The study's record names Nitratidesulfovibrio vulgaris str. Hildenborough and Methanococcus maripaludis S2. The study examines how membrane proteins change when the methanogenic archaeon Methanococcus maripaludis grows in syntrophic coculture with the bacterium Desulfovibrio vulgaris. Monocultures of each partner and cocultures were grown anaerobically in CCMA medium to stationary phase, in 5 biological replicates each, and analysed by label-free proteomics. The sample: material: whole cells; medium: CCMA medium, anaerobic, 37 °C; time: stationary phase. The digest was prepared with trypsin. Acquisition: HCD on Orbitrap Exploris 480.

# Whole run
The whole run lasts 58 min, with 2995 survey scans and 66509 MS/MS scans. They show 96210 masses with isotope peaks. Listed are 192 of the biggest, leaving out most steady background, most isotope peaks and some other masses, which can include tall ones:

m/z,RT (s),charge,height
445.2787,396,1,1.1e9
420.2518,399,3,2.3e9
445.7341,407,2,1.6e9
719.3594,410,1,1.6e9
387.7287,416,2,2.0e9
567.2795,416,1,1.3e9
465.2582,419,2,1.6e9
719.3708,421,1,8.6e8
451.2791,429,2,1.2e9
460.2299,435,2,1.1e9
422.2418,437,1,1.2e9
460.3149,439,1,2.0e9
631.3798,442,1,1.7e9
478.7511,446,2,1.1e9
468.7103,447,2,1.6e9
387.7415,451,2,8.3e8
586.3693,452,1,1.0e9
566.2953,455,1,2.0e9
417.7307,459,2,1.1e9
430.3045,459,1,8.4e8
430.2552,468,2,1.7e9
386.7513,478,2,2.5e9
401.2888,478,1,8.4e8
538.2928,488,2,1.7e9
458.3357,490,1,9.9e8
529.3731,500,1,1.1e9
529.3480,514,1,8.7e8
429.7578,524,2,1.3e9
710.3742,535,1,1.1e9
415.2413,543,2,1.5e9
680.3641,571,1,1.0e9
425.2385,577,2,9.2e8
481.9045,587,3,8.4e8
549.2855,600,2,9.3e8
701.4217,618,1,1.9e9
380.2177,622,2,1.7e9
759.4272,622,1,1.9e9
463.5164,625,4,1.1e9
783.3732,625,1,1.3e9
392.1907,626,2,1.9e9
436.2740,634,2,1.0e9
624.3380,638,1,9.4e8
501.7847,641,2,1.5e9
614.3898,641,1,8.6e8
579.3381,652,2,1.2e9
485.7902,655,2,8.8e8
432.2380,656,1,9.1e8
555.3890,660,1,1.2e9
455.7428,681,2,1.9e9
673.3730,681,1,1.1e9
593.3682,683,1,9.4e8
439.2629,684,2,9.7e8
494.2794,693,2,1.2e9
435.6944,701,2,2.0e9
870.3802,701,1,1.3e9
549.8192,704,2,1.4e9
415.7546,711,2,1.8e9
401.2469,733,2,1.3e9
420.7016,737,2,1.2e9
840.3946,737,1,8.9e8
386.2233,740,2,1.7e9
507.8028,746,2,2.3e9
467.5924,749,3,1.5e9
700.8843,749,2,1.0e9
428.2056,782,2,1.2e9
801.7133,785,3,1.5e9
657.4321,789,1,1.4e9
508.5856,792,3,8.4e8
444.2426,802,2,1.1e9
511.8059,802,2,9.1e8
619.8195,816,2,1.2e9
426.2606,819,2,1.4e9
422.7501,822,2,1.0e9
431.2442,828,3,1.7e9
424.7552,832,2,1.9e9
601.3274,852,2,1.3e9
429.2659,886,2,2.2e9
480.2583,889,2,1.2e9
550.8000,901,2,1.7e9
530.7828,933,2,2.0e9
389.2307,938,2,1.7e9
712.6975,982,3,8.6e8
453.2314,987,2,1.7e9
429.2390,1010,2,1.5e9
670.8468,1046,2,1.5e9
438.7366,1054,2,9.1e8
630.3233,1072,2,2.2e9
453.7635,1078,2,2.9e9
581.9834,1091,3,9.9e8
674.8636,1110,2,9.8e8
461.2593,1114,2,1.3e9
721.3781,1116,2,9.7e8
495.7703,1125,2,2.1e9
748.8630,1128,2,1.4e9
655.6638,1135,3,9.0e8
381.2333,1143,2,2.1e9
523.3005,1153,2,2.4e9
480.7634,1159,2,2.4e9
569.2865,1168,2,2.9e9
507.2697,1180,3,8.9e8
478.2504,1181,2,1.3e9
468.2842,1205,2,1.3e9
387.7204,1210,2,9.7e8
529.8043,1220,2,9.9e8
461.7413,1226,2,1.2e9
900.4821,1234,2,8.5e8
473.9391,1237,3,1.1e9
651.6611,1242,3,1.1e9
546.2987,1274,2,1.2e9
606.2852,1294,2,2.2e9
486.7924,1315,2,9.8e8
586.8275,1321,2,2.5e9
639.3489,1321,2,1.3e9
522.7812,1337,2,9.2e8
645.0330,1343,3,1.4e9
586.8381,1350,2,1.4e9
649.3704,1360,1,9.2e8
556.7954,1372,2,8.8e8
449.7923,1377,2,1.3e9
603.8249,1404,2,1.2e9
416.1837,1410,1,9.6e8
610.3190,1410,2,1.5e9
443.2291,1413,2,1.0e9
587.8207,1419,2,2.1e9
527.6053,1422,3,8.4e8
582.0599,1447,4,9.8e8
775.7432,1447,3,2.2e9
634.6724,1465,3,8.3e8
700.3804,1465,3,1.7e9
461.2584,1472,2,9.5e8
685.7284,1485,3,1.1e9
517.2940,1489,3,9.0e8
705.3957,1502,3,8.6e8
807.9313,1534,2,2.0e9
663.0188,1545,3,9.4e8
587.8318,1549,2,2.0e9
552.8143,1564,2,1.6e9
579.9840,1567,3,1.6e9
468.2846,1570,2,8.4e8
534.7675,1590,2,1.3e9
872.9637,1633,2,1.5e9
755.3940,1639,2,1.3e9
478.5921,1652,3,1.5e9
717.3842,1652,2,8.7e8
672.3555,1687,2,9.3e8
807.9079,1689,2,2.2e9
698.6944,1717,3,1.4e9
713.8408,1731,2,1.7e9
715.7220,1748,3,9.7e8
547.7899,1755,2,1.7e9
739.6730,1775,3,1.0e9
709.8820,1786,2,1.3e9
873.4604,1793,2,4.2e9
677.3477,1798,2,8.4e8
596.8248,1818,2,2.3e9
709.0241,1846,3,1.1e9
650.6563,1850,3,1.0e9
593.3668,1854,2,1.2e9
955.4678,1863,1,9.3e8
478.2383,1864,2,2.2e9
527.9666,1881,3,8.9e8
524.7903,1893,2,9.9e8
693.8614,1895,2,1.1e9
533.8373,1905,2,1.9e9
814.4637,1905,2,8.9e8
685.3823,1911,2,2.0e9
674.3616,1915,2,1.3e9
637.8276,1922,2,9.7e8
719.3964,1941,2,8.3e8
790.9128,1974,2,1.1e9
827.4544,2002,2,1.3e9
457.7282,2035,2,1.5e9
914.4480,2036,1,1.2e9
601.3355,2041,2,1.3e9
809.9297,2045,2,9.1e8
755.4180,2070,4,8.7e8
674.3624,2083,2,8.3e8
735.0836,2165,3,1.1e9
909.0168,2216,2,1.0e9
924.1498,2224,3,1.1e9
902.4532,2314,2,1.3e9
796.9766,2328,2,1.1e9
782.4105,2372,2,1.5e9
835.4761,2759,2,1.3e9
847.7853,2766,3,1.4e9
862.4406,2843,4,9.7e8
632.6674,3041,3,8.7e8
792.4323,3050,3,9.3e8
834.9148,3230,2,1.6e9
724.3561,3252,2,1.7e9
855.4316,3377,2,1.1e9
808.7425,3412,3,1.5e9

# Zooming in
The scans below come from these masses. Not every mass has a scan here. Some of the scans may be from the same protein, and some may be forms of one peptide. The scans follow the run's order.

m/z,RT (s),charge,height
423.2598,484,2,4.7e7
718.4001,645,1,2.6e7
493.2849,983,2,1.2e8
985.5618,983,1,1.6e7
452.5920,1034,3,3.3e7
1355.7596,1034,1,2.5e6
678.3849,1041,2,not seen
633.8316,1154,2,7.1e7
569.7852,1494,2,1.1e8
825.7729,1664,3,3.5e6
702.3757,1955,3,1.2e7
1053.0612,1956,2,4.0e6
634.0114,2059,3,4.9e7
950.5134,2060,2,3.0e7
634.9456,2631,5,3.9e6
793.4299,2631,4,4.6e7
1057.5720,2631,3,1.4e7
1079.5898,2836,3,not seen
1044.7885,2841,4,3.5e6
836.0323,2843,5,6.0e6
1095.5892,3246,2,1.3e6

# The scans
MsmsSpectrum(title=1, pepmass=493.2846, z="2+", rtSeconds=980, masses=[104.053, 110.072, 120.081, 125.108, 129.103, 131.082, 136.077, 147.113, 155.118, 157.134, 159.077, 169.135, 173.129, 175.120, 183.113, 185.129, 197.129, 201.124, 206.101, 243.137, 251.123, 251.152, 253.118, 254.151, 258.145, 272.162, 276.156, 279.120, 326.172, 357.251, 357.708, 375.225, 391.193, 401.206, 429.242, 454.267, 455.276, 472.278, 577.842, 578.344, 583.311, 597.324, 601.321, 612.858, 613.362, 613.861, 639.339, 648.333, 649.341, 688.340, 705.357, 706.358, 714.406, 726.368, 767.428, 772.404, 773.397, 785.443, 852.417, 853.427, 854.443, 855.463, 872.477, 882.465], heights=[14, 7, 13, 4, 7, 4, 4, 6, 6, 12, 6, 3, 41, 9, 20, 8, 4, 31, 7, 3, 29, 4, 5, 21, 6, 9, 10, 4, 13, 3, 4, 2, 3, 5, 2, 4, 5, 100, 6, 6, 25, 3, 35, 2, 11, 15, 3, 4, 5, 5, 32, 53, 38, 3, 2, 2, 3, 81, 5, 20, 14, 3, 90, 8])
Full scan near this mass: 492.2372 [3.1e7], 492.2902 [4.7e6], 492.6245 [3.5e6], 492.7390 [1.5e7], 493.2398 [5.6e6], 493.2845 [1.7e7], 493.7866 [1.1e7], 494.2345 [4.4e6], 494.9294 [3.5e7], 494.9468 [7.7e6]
Annotated peaks: 129.103: y1-H2O, 131.082: internal SA-CO, 147.113: y1, 157.134: internal AI-CO, 159.077: internal SA, 169.135: internal PV-CO, 173.129: a2, 183.113: b2-H2O, 185.129: internal AI, 197.129: internal PV, 201.124: b2, 243.137: internal IE, 254.151: b3-H2O, 258.145: y2-H2O, 272.162: b3, 276.156: y2, 326.172: internal EPV, 357.708: y6²⁺, 375.225: y3, 401.206: internal SAIE, 454.267: y4-H2O, 472.278: y4, 583.311: y5-H2O, 601.321: y5, 714.406: y6, 767.428: y7-H2O, 785.443: y7, 872.477: y8
Possible peptides:
* LSAIEPVEK, 99%

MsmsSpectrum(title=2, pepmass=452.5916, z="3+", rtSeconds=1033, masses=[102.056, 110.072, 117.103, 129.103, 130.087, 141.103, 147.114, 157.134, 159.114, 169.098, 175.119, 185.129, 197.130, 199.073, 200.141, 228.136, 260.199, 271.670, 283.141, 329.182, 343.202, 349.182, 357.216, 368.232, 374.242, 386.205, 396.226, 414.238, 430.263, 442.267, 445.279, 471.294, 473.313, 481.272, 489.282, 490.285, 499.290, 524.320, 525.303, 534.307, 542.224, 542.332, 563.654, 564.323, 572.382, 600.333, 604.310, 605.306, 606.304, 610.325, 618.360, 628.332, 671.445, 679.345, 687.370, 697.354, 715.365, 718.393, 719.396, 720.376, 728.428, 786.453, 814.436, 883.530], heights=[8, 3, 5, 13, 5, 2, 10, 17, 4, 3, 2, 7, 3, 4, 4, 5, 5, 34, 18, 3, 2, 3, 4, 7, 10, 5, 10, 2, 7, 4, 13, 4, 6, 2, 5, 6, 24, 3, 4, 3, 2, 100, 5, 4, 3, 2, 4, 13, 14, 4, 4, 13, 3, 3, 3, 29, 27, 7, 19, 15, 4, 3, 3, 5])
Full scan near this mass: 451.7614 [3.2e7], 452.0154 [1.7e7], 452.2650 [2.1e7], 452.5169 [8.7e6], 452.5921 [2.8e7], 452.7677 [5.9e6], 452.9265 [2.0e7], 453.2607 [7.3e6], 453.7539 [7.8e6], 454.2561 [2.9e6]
Annotated peaks: 102.056: E immonium, 129.103: y1-H2O, 130.087: y1-NH3, 141.103: internal PA-CO, 147.114: y1, 169.098: internal PA, 197.130: internal VP, 200.141: b2, 260.199: y2, 271.670: y5²⁺, 283.141: internal PAN, 329.182: b3, 343.202: y10³⁺, 349.182: b7-H2O²⁺, 357.216: y3-NH3, 374.242: y3, 386.205: b4, 396.226: internal PANL, 445.279: y4, 471.294: a5, 499.290: b5, 525.303: y5-NH3, 542.332: y5, 610.325: b6-H2O, 628.332: b6, 687.370: a7, 697.354: b7-H2O, 715.365: b7, 728.428: y7, 814.436: b8
Possible peptides:
* KAEGIESVPANLK, 99%
Probable co-eluting peptide: VQLTQHSKPDVVVNIK/4 at m/z 452.01, with 228.136: b2, 442.267: b4, 473.313: y4, 572.382: y5, 671.445: y6, 883.530: y8

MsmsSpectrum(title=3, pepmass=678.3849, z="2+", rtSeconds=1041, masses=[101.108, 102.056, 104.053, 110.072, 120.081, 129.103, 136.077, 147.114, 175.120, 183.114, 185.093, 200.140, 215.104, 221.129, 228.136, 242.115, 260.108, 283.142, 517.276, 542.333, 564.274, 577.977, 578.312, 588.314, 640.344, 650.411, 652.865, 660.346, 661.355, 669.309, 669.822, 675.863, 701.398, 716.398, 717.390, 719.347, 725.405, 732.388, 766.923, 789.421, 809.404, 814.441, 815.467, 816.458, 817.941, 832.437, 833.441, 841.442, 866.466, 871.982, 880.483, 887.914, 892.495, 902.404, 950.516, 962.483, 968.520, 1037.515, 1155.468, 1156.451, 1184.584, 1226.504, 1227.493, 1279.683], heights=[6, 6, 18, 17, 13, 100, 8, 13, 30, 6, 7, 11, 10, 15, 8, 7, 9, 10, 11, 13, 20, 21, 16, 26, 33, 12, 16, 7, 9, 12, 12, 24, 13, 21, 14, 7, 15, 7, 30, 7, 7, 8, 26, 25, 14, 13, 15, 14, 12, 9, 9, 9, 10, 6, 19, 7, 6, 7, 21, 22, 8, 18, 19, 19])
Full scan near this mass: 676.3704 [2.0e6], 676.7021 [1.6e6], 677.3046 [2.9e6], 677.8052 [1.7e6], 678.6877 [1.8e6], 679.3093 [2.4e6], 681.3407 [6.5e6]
Same neutral mass as scan 2, at another charge and at about the same time. Recurring here: that scan's b2, b8, y1 and y5.
Annotated peaks: 101.108: a1, 102.056: E immonium, 129.103: y1-H2O, 147.114: y1, 183.114: b2-NH3, 200.140: b2, 542.333: y5, 814.441: b8
Possible peptides:
* KAEGIESVPANLK, 90%

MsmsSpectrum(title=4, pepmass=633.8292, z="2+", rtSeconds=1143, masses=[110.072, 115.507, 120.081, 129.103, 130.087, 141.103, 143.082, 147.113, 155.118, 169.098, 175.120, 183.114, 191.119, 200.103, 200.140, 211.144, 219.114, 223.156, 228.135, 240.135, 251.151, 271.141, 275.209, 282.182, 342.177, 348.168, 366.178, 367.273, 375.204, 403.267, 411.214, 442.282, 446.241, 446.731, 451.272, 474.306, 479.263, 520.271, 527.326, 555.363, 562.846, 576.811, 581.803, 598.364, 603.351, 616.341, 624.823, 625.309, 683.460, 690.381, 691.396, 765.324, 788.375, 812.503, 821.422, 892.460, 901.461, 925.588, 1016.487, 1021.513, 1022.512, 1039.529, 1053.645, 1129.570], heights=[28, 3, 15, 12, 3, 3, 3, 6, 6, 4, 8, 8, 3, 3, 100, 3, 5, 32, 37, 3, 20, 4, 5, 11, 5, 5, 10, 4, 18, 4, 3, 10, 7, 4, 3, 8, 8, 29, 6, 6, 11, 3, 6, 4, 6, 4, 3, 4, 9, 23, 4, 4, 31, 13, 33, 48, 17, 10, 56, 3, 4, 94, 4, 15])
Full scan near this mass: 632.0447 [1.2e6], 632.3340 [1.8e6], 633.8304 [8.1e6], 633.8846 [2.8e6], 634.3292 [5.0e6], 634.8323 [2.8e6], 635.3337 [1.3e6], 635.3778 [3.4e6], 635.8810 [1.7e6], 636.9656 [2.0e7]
Annotated peaks: 120.081: F immonium, 129.103: y1-H2O, 130.087: y1-NH3, 147.113: y1, 191.119: internal FA-CO, 200.103: internal AQ, 200.140: a2, 219.114: internal FA, 228.135: b2, 275.209: y2, 375.204: b3, 403.267: y3, 411.214: y7²⁺, 446.241: b4, 446.731: y8²⁺, 474.306: y4, 520.271: y9²⁺, 576.811: y10²⁺, 603.351: y5, 624.823: precursor-H2O²⁺, 690.381: y6, 821.422: y7, 892.460: y8, 1021.513: y9-H2O, 1022.512: y9-H2O iso1, 1039.529: y9
Possible peptides:
* NIFAMSEAQKK, 90%
Probable co-eluting peptide: AAAGALEKLPVAR/2 at m/z 633.88, with 143.082: b2, 175.120: y1, 271.141: b4, 342.177: b5, 442.282: y4, 555.363: y5, 683.460: y6, 812.503: y7, 925.588: y8, 1053.645: y10

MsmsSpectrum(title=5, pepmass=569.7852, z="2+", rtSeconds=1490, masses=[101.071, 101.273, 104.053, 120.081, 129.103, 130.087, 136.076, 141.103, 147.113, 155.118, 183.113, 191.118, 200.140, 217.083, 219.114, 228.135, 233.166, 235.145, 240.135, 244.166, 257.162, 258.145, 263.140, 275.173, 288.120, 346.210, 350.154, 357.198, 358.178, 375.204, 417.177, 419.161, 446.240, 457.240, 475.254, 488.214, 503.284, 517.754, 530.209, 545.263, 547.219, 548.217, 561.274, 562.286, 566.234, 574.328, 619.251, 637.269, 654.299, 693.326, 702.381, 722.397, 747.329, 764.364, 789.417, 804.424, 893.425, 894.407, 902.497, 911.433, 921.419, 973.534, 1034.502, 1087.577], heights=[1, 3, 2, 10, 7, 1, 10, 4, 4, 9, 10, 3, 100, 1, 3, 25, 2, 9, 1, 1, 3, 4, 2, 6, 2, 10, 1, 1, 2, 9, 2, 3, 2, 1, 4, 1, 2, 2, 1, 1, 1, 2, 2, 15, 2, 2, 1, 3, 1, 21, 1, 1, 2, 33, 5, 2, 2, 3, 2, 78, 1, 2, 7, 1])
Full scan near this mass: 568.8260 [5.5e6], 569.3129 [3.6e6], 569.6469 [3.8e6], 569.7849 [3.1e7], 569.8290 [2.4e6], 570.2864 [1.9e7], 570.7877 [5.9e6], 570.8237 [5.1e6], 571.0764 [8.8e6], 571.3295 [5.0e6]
Compared with scan 4, the neutral mass is about 128.09 Da lighter. Recurring here: scan 4's b2, b3, b4 and y1. Moved by the same mass: scan 4's y3 to 275.173 (y2 here), y4 to 346.210 (y3 here), y5 to 475.254 (y4 here), y6 to 562.286 (y5 here), y7 to 693.326 (y6 here).
Annotated peaks: 101.071: Q immonium, 104.053: M immonium, 120.081: F immonium, 129.103: y1-H2O, 130.087: y1-NH3, 147.113: y1, 191.118: internal FA-CO, 200.140: a2, 217.083: internal SE, 219.114: internal FA, 228.135: b2, 257.162: y2-H2O, 258.145: y2-NH3, 275.173: y2, 288.120: internal SEA, 346.210: y3, 350.154: internal FAM, 358.178: b3-NH3, 375.204: b3, 419.161: internal AMSE, 446.240: b4, 457.240: y4-H2O, 475.254: y4, 545.263: y5-NH3, 561.274: precursor-NH3²⁺, 562.286: y5, 693.326: y6, 764.364: y7, 893.425: y8-H2O, 894.407: y8-NH3, 911.433: y8
Possible peptides:
* NIFAMSEAQK, 99%
Probable co-eluting peptide: YVLDKNALSQADQLK/3 at m/z 569.31, with 263.140: b2, 503.284: y4, 702.381: y6, 789.417: y7, 804.424: b7, 902.497: y8, 973.534: y9, 1087.577: y10

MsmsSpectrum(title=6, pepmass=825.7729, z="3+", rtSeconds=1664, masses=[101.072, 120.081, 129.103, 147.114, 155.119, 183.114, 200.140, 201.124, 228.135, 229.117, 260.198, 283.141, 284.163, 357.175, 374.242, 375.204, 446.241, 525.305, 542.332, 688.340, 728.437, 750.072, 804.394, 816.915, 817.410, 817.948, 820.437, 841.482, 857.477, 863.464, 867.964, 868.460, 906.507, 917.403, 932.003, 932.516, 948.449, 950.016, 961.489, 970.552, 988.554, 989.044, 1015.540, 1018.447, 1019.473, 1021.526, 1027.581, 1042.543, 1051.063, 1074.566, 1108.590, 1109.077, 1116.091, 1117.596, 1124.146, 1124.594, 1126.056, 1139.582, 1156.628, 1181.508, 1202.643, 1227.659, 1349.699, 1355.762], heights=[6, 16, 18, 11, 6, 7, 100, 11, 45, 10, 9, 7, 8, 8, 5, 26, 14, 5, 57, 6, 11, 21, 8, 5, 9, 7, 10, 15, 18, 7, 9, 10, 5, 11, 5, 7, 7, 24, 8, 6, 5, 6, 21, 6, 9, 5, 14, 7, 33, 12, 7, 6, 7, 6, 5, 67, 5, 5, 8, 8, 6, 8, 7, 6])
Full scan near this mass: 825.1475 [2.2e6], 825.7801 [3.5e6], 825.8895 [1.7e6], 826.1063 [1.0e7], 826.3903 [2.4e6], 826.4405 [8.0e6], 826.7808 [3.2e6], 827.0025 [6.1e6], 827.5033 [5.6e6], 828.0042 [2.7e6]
Compared with scan 2, the neutral mass is about 1119.54 Da heavier. Recurring here: that scan's y1, y2, y3, y5 and y7.
Annotated peaks: 101.072: Q immonium, 120.081: F immonium, 129.103: y1-H2O, 147.114: y1, 200.140: a2, 228.135: b2, 260.198: y2, 283.141: internal PAN, 284.163: internal SVP, 374.242: y3, 375.204: b3, 446.241: b4, 525.305: y5-NH3, 542.332: y5, 728.437: y7, 857.477: y8, 906.507: y17²⁺, 950.016: y18²⁺, 970.552: y9, 1015.540: y19²⁺, 1027.581: y10, 1042.543: b20-H2O²⁺, 1051.063: y20²⁺, 1116.091: y21-NH3²⁺, 1124.594: y21²⁺, 1156.628: y11, 1227.659: y12, 1355.762: y13
Possible peptides:
* NIFAMSEAQKKAEGIESVPANLK, 99%

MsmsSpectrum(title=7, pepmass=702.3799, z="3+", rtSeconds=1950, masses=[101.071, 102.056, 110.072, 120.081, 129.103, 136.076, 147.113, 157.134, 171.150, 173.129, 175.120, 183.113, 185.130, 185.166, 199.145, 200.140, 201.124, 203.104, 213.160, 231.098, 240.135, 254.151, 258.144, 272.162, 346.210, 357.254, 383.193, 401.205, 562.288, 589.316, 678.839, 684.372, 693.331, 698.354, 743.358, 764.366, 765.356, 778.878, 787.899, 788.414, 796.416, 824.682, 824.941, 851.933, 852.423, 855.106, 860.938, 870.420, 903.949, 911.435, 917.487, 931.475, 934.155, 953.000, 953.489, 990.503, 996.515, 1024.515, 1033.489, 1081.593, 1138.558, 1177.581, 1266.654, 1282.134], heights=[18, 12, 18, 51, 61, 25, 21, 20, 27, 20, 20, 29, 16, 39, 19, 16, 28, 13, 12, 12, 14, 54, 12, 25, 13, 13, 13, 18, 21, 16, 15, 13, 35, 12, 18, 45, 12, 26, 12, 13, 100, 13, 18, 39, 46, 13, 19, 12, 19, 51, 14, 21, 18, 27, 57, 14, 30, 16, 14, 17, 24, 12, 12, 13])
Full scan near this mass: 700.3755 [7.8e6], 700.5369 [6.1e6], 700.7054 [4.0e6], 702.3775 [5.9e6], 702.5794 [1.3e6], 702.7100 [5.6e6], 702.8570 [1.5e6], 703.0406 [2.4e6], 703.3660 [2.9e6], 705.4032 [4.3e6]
Against scan 5, this peptide measures about 966.56 Da heavier. The peaks in common include that scan's y1, y3, y5, y6, y7 and y8.
Annotated peaks: 101.071: Q immonium, 102.056: E immonium, 120.081: F immonium, 129.103: y1-H2O, 147.113: y1, 157.134: internal AI-CO, 173.129: a2, 183.113: b2-H2O, 185.130: internal AI, 201.124: b2, 254.151: b3-H2O, 258.144: y2-NH3, 272.162: b3, 346.210: y3, 401.205: internal SAIE, 562.288: y5, 693.331: y6, 698.354: y12²⁺, 764.366: y7, 787.899: y14-NH3²⁺, 796.416: y14²⁺, 851.933: y15-H2O²⁺, 852.423: y15-NH3²⁺, 860.938: y15²⁺, 911.435: y8, 917.487: y16²⁺, 953.000: y17²⁺, 996.515: y18²⁺, 1024.515: y9, 1081.593: b10, 1138.558: y10, 1266.654: y11
Possible peptides:
* LSAIEPVEKNIFAMSEAQK, 90%

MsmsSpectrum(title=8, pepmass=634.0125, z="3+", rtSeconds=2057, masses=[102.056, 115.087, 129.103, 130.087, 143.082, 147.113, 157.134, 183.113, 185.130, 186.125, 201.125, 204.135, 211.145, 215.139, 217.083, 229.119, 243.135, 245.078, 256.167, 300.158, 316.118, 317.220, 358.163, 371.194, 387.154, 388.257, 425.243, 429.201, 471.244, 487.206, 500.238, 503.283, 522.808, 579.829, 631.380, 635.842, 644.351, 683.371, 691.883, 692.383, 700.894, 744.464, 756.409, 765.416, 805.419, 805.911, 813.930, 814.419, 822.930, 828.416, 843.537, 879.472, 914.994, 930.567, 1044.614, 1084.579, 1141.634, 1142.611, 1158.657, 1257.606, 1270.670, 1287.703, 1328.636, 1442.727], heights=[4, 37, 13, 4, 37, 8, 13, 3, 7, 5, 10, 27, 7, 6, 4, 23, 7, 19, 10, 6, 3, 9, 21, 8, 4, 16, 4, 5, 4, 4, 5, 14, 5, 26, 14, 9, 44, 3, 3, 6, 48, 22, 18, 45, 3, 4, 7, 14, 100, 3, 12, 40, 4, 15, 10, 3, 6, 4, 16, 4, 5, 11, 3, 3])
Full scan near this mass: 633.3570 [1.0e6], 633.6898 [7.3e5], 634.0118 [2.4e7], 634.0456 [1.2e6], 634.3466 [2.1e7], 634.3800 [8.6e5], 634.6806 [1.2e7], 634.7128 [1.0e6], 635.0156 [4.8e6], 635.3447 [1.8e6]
Annotated peaks: 102.056: E immonium, 115.087: a2, 129.103: y1-H2O, 130.087: y1-NH3, 143.082: b2, 147.113: y1, 157.134: internal AL-CO, 185.130: internal AL, 186.125: y2-H2O, 201.125: internal LD-CO, 204.135: y2, 215.139: internal EL-CO, 217.083: internal DE-CO, 229.119: internal LD, 243.135: internal EL, 245.078: internal DE, 256.167: b3, 300.158: internal ALD, 317.220: y3, 358.163: internal LDE, 371.194: b4, 388.257: y4, 429.201: internal ALDE, 471.244: internal LDEL, 487.206: internal DELE, 500.238: b5, 503.283: y5, 522.808: y10²⁺, 579.829: y11²⁺, 631.380: y6, 635.842: y12-NH3²⁺, 644.351: y12²⁺, 691.883: y13-H2O²⁺, 692.383: y13-NH3²⁺, 700.894: y13²⁺, 744.464: y7, 756.409: y14-H2O²⁺, 765.416: y14²⁺, 813.930: y15-H2O²⁺, 814.419: y15-NH3²⁺, 822.930: y15²⁺, 843.537: y8, 879.472: y16²⁺, 914.994: y17²⁺, 930.567: y9, 1044.614: y10, 1141.634: y11-NH3, 1158.657: y11, 1270.670: y12-NH3, 1287.703: y12
Possible peptides:
* AALDELENNSVLKDALGK, 99%

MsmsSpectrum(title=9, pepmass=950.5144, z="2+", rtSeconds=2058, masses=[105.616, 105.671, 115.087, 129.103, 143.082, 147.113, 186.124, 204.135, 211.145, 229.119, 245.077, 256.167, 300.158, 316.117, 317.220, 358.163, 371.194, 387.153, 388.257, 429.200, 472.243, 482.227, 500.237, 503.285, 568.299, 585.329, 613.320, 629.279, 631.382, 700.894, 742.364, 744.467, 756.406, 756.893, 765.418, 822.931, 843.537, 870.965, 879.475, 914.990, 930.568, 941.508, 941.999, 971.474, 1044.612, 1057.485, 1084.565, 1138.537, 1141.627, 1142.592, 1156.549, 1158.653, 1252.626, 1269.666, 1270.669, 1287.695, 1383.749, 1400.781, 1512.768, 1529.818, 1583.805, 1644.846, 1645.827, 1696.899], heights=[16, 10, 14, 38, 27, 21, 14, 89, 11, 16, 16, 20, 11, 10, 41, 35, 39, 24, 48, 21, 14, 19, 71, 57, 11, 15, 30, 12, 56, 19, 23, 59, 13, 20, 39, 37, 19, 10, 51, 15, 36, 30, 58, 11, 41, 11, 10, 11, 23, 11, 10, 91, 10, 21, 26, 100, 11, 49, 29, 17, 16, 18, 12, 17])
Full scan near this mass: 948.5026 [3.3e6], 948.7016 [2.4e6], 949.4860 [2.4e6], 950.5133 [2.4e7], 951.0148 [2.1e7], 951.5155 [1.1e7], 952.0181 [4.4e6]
Same neutral mass as scan 8, at another charge and at about the same time. The peaks in common include that scan's y10, y11, y12, y13²⁺, y14²⁺, y15²⁺, y16²⁺ and y17²⁺.
Annotated peaks: 115.087: a2, 129.103: y1-H2O, 143.082: b2, 147.113: y1, 186.124: y2-H2O, 204.135: y2, 229.119: internal LD, 245.077: internal DE, 256.167: b3, 300.158: internal ALD, 317.220: y3, 358.163: internal LDE, 371.194: b4, 388.257: y4, 429.200: internal ALDE, 472.243: a5, 482.227: b5-H2O, 500.237: b5, 503.285: y5, 585.329: a6, 613.320: b6, 631.382: y6, 700.894: y13²⁺, 742.364: b7, 744.467: y7, 756.406: y14-H2O²⁺, 756.893: b14²⁺, 765.418: y14²⁺, 822.931: y15²⁺, 843.537: y8, 870.965: y16-NH3²⁺, 879.475: y16²⁺, 914.990: y17²⁺, 930.568: y9, 941.508: precursor-H2O²⁺, 941.999: precursor-NH3²⁺, 1044.612: y10, 1057.485: b10, 1138.537: b11-H2O, 1141.627: y11-NH3, 1156.549: b11, 1158.653: y11, 1270.669: y12-NH3, 1287.695: y12, 1383.749: y13-NH3, 1400.781: y13, 1512.768: b14, 1529.818: y14, 1583.805: b15, 1644.846: y15, 1696.899: b16
Possible peptides:
* AALDELENNSVLKDALGK, 99%

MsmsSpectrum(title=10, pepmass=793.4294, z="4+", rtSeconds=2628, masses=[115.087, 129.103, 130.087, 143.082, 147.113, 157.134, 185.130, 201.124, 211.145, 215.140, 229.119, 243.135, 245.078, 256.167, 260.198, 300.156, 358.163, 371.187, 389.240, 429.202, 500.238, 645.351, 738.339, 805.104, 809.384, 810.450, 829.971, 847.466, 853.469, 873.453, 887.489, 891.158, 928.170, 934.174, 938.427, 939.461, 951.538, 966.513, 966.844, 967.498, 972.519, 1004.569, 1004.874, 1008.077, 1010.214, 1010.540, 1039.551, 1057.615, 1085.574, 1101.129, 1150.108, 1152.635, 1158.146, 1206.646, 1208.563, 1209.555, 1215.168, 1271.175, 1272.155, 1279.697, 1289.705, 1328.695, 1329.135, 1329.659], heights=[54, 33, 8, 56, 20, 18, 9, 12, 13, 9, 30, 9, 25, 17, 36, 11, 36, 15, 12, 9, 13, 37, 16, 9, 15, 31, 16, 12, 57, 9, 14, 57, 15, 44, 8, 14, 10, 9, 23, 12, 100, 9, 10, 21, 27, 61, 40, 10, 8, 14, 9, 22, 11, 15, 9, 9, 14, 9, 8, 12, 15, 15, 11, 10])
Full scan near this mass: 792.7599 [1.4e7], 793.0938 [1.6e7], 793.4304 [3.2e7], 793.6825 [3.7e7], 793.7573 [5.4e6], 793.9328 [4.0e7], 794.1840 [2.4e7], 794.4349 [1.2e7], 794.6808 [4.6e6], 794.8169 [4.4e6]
Compared with scan 8, this peptide measures about 1270.67 Da heavier. Recurring here: scan 8's b2, b3, b5 and y1. Shifted by that mass, divided by the ion's charge: that scan's y10²⁺ to 1158.146 (y20²⁺ here), y11²⁺ to 1215.168 (y21²⁺ here), y12²⁺ to 1279.697 (y22²⁺ here).
Annotated peaks: 115.087: a2, 129.103: y1-H2O, 130.087: y1-NH3, 143.082: b2, 147.113: y1, 157.134: internal AL-CO, 185.130: internal AL, 201.124: internal LD-CO, 215.140: internal EL-CO, 229.119: internal LD, 243.135: internal EL, 245.078: internal DE, 256.167: b3, 260.198: y2, 300.156: internal ALD, 358.163: internal LDE, 389.240: y3, 429.202: internal ALDE, 500.238: b5, 645.351: y10²⁺, 810.450: y21³⁺, 829.971: y14²⁺, 853.469: y22³⁺, 887.489: y15²⁺, 891.158: y23³⁺, 928.170: b25³⁺, 934.174: y24³⁺, 951.538: y16²⁺, 972.519: y25³⁺, 1008.077: y17²⁺, 1010.214: y26³⁺, 1039.551: y8, 1057.615: y18²⁺, 1101.129: y19²⁺, 1152.635: y9, 1158.146: y20²⁺, 1206.646: y21-NH3²⁺, 1215.168: y21²⁺, 1271.175: y22-NH3²⁺, 1279.697: y22²⁺, 1289.705: y10
Possible peptides:
* AALDELENNSVLKDALGKHIFENFIEIK, 99%

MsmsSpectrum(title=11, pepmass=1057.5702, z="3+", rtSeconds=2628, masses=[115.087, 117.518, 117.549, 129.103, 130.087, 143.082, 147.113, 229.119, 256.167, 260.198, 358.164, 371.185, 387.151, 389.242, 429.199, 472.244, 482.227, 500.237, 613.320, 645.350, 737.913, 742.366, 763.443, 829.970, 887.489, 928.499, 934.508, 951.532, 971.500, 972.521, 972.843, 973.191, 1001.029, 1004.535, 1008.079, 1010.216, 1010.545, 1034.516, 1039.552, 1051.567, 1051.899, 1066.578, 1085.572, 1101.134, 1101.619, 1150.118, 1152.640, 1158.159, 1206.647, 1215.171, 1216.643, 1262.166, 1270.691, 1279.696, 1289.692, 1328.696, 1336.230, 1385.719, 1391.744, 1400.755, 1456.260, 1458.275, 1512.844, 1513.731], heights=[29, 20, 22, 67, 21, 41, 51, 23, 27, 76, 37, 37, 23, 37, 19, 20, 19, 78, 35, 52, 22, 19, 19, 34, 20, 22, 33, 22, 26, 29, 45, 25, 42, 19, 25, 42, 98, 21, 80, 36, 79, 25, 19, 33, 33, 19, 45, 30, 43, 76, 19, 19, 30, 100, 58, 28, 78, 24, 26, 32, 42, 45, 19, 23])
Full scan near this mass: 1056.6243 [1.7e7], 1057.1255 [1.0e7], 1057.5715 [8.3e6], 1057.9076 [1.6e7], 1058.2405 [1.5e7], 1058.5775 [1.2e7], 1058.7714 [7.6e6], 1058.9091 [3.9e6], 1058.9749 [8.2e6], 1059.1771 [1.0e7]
Same neutral mass as scan 10, at another charge and at about the same time. The peaks in common include that scan's y16²⁺, y17²⁺, y19²⁺, y20²⁺, y21²⁺, y22²⁺, y25³⁺ and y26³⁺.
Annotated peaks: 115.087: a2, 129.103: y1-H2O, 130.087: y1-NH3, 143.082: b2, 147.113: y1, 229.119: internal LD, 256.167: b3, 260.198: y2, 358.164: internal LDE, 389.242: y3, 429.199: internal ALDE, 472.244: a5, 482.227: b5-H2O, 500.237: b5, 613.320: b6, 645.350: y10²⁺, 737.913: y12²⁺, 742.366: b7, 763.443: y6, 829.970: y14²⁺, 887.489: y15²⁺, 951.532: y16²⁺, 972.521: y25³⁺, 1001.029: b19-H2O²⁺, 1008.079: y17²⁺, 1010.216: y26³⁺, 1010.545: y26³⁺ iso1, 1039.552: y8, 1051.567: precursor-H2O³⁺, 1051.899: precursor-NH3³⁺, 1066.578: b20²⁺, 1101.134: y19²⁺, 1152.640: y9, 1158.159: y20²⁺, 1206.647: y21-NH3²⁺, 1215.171: y21²⁺, 1270.691: y22-H2O²⁺, 1279.696: y22²⁺, 1289.692: y10, 1336.230: y23²⁺, 1391.744: b25²⁺, 1400.755: y24²⁺, 1456.260: b26²⁺, 1458.275: y25²⁺
Possible peptides:
* AALDELENNSVLKDALGKHIFENFIEIK, 99%

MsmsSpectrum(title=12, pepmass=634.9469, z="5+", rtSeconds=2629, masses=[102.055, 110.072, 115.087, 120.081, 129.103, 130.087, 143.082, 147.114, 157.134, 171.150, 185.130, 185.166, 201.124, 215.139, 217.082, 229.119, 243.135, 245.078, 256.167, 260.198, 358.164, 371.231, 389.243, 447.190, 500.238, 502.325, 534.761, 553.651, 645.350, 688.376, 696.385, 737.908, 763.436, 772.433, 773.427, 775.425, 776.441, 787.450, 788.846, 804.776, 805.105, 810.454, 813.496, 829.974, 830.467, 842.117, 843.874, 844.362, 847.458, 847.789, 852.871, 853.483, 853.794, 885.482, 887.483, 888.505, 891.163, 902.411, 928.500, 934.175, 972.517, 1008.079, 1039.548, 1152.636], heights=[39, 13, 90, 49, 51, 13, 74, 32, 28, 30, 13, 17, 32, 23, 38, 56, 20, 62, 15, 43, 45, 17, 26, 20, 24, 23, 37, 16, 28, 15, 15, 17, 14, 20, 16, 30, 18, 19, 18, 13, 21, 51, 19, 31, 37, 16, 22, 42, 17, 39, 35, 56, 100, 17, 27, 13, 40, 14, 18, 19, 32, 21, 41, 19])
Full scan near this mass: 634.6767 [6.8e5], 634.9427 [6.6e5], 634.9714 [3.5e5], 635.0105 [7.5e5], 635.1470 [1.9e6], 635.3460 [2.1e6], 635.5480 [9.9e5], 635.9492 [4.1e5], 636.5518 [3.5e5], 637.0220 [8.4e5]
The same neutral mass as scan 11, at another charge and at about the same time. Shared peaks include that scan's y8, y9, y10²⁺, y12²⁺, y14²⁺, y15²⁺, y17²⁺ and y25³⁺.
Annotated peaks: 102.055: E immonium, 110.072: H immonium, 115.087: a2, 120.081: F immonium, 129.103: y1-H2O, 130.087: y1-NH3, 143.082: b2, 147.114: y1, 157.134: internal AL-CO, 185.130: internal AL, 201.124: internal LD-CO, 215.139: internal EL-CO, 217.082: internal DE-CO, 229.119: internal LD, 243.135: internal EL, 245.078: internal DE, 256.167: b3, 260.198: y2, 358.164: internal LDE, 371.231: y3-H2O, 389.243: y3, 500.238: b5, 502.325: y4, 553.651: y14³⁺, 645.350: y10²⁺, 737.908: y12²⁺, 763.436: y6, 772.433: y20³⁺, 810.454: y21³⁺, 829.974: y14²⁺, 887.483: y15²⁺, 891.163: y23³⁺, 934.175: y24³⁺, 972.517: y25³⁺, 1008.079: y17²⁺, 1039.548: y8, 1152.636: y9
Possible peptides:
* AALDELENNSVLKDALGKHIFENFIEIK, 99%

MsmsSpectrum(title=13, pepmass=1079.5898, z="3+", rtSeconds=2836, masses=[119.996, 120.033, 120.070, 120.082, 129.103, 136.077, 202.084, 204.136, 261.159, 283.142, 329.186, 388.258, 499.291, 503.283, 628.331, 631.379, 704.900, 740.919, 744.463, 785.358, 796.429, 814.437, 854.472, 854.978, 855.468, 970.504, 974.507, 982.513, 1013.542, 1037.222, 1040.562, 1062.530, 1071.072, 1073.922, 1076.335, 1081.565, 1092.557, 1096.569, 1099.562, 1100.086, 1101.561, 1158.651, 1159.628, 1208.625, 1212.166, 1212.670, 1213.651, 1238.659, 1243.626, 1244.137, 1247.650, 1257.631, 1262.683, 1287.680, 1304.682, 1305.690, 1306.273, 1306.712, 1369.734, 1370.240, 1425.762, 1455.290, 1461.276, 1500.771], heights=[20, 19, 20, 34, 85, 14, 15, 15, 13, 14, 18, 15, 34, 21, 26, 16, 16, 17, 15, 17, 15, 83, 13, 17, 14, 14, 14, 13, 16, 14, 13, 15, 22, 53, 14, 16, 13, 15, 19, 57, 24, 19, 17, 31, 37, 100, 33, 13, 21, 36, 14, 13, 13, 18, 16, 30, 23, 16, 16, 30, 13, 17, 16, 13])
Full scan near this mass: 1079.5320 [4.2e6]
Against scan 8, this peptide measures about 1336.73 Da heavier. The peaks in common include that scan's y2, y4, y5, y6, y7, y11 and y12.
Annotated peaks: 129.103: y1-H2O, 204.136: y2, 283.142: internal PAN, 329.186: b3, 388.258: y4, 499.291: b5, 503.283: y5, 628.331: b6, 631.379: y6, 704.900: b14²⁺, 744.463: y7, 796.429: b8-H2O, 814.437: b8, 854.472: b17²⁺, 854.978: b17²⁺ iso1, 982.513: b10, 1073.922: precursor-NH3³⁺, 1096.569: b11, 1158.651: y11, 1212.166: y23²⁺, 1212.670: y23²⁺ iso1, 1287.680: y12, 1369.734: y26²⁺, 1370.240: y26²⁺ iso1
Possible peptides:
* KAEGIESVPANLKAALDELENNSVLKDALGK, 99%

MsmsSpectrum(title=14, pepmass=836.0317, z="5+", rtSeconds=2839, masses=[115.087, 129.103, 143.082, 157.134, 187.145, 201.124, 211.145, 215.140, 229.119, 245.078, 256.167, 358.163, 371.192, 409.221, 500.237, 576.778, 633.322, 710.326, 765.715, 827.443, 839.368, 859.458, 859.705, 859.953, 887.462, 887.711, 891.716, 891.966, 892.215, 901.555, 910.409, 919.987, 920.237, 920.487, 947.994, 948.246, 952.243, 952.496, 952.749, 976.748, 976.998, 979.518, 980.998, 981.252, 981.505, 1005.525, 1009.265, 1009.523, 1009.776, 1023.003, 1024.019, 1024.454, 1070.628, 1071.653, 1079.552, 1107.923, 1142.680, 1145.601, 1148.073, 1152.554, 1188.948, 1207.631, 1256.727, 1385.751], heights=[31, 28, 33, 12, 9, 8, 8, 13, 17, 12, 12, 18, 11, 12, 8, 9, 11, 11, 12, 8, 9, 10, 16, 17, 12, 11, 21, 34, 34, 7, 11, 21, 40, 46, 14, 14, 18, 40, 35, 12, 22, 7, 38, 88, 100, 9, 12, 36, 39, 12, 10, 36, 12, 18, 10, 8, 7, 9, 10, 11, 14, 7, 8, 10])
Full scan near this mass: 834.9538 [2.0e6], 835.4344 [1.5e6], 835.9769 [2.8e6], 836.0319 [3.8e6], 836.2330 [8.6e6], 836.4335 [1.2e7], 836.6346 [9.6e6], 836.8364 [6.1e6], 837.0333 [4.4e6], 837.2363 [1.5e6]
Compared with scan 12, this peptide measures about 1005.42 Da heavier. Recurring here: that scan's b2, b3 and b5. Moved by the same mass, divided by the ion's charge: scan 12's y1 to 1152.554 (y9 here), y10²⁺ to 1148.073 (y18²⁺ here), y21³⁺ to 1145.601 (y29³⁺ here).
Annotated peaks: 115.087: a2, 143.082: b2, 256.167: b3, 358.163: internal LDE, 371.192: b4, 409.221: y3, 500.237: b5, 576.778: y9²⁺, 633.322: y10²⁺, 710.326: y5, 765.715: y18³⁺, 839.368: y6, 910.409: y7, 1023.003: y16²⁺, 1024.454: y8, 1079.552: y17²⁺, 1145.601: y29³⁺, 1148.073: y18²⁺, 1152.554: y9
Possible peptides:
* AALDELENNSVLKDALGKHIFENFIEIKNAEWDSFR, 90%

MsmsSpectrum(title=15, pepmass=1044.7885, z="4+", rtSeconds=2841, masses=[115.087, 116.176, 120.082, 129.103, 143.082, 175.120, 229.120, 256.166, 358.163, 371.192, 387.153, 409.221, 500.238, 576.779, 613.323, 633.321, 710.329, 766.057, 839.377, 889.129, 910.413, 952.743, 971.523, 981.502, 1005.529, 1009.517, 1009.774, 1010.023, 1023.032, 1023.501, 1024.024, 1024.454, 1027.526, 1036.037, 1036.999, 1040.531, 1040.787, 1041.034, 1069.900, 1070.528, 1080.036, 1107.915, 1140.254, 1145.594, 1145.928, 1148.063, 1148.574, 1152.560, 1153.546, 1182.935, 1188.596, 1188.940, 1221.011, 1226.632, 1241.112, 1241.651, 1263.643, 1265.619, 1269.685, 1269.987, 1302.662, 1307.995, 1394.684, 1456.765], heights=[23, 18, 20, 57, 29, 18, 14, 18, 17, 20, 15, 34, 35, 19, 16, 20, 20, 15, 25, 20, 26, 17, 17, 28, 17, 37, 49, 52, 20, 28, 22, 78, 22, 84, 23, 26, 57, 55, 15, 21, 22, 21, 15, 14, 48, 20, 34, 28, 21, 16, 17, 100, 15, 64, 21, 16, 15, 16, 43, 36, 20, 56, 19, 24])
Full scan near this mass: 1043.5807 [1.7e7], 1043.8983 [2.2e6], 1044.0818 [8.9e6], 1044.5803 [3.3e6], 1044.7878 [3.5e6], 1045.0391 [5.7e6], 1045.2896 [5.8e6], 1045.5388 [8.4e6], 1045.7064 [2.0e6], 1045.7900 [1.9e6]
The same neutral mass as scan 14, in a different charge state and at about the same time. Shared peaks include scan 14's y6, y7, y8, y9, y9²⁺, y10²⁺, y18²⁺ and y29³⁺.
Annotated peaks: 115.087: a2, 120.082: F immonium, 143.082: b2, 175.120: y1, 256.166: b3, 358.163: internal LDE, 371.192: b4, 409.221: y3, 500.238: b5, 576.779: y9²⁺, 613.323: b6, 633.321: y10²⁺, 710.329: y5, 839.377: y6, 910.413: y7, 1010.023: b19²⁺, 1024.454: y8, 1040.531: precursor-NH3⁴⁺, 1040.787: precursor-NH3⁴⁺ iso1, 1041.034: precursor-NH3⁴⁺ iso2, 1070.528: y17-H2O²⁺, 1145.594: y29³⁺, 1145.928: y29³⁺ iso1, 1148.063: y18²⁺, 1148.574: y18²⁺ iso1, 1152.560: y9, 1188.596: y30³⁺, 1265.619: y10, 1394.684: y11
Possible peptides:
* AALDELENNSVLKDALGKHIFENFIEIKNAEWDSFR, 99%

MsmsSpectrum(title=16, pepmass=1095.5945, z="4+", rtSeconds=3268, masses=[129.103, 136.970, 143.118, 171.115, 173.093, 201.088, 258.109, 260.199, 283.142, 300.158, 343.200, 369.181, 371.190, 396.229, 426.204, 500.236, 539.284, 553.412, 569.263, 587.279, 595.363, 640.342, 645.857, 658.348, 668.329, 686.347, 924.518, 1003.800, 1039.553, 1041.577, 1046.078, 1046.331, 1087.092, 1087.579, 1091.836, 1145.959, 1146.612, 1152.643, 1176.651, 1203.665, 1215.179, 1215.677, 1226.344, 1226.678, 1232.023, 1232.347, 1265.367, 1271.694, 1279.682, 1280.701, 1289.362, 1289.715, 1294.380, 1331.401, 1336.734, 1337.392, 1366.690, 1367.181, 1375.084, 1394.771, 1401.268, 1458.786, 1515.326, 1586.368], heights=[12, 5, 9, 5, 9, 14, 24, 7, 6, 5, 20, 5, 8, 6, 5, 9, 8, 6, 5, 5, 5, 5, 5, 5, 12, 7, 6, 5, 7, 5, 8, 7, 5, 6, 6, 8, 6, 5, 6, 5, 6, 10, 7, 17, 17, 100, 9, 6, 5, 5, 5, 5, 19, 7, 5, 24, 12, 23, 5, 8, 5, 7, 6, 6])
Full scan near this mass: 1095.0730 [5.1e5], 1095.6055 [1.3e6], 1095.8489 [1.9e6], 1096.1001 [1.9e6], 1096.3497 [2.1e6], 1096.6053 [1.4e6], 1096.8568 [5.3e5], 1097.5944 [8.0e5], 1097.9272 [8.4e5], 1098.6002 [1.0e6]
Relative to scan 12, the neutral mass is about 1208.65 Da heavier. Recurring here: scan 12's y2, y8 and y9.
Annotated peaks: 129.103: y1-H2O, 173.093: a2, 201.088: b2, 258.109: b3, 260.199: y2, 283.142: internal PAN, 300.158: internal EGI, 343.200: a4, 371.190: b4, 396.229: internal PANL, 500.236: b5, 569.263: b6-H2O, 587.279: b6, 595.363: internal PANLKA, 658.348: a7, 668.329: b7-H2O, 686.347: b7, 1039.553: y8, 1152.643: y9, 1215.179: y21²⁺, 1215.677: y21²⁺ iso1, 1232.023: y33³⁺, 1271.694: y10-H2O, 1279.682: y22²⁺, 1280.701: b13, 1289.715: y10
Possible peptides:
* AEGIESVPANLKAALDELENNSVLKDALGKHIFENFIEIK, 90%

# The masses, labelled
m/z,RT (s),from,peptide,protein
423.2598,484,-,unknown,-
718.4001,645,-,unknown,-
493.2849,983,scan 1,LSAIEPVEK,glnA
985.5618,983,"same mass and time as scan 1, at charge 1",LSAIEPVEK,glnA
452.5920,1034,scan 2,KAEGIESVPANLK,glnA
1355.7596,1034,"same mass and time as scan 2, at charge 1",KAEGIESVPANLK,glnA
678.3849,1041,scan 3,KAEGIESVPANLK,glnA
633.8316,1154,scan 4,NIFAMSEAQKK,glnA
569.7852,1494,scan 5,NIFAMSEAQK,glnA
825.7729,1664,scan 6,NIFAMSEAQKKAEGIESVPANLK,glnA
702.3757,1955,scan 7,LSAIEPVEKNIFAMSEAQK,glnA
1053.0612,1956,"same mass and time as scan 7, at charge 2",LSAIEPVEKNIFAMSEAQK,glnA
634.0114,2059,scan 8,AALDELENNSVLKDALGK,glnA
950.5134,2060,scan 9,AALDELENNSVLKDALGK,glnA
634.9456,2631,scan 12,AALDELENNSVLKDALGKHIFENFIEIK,glnA
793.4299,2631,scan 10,AALDELENNSVLKDALGKHIFENFIEIK,glnA
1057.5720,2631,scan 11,AALDELENNSVLKDALGKHIFENFIEIK,glnA
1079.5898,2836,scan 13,KAEGIESVPANLKAALDELENNSVLKDALGK,glnA
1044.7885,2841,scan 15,AALDELENNSVLKDALGKHIFENFIEIKNAEWDSFR,glnA
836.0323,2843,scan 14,AALDELENNSVLKDALGKHIFENFIEIKNAEWDSFR,glnA
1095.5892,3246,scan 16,AEGIESVPANLKAALDELENNSVLKDALGKHIFENFIEIK,glnA

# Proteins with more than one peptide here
- Scans 1, 2, 3, 4, 5, 6, 7, 8, 9, 10, 11, 12, 13, 14, 15 and 16: 11 peptides of Glutamine synthetase (glnA, O59648, Methanococcus maripaludis). These scans cover residues 365-432 of its 446 residues.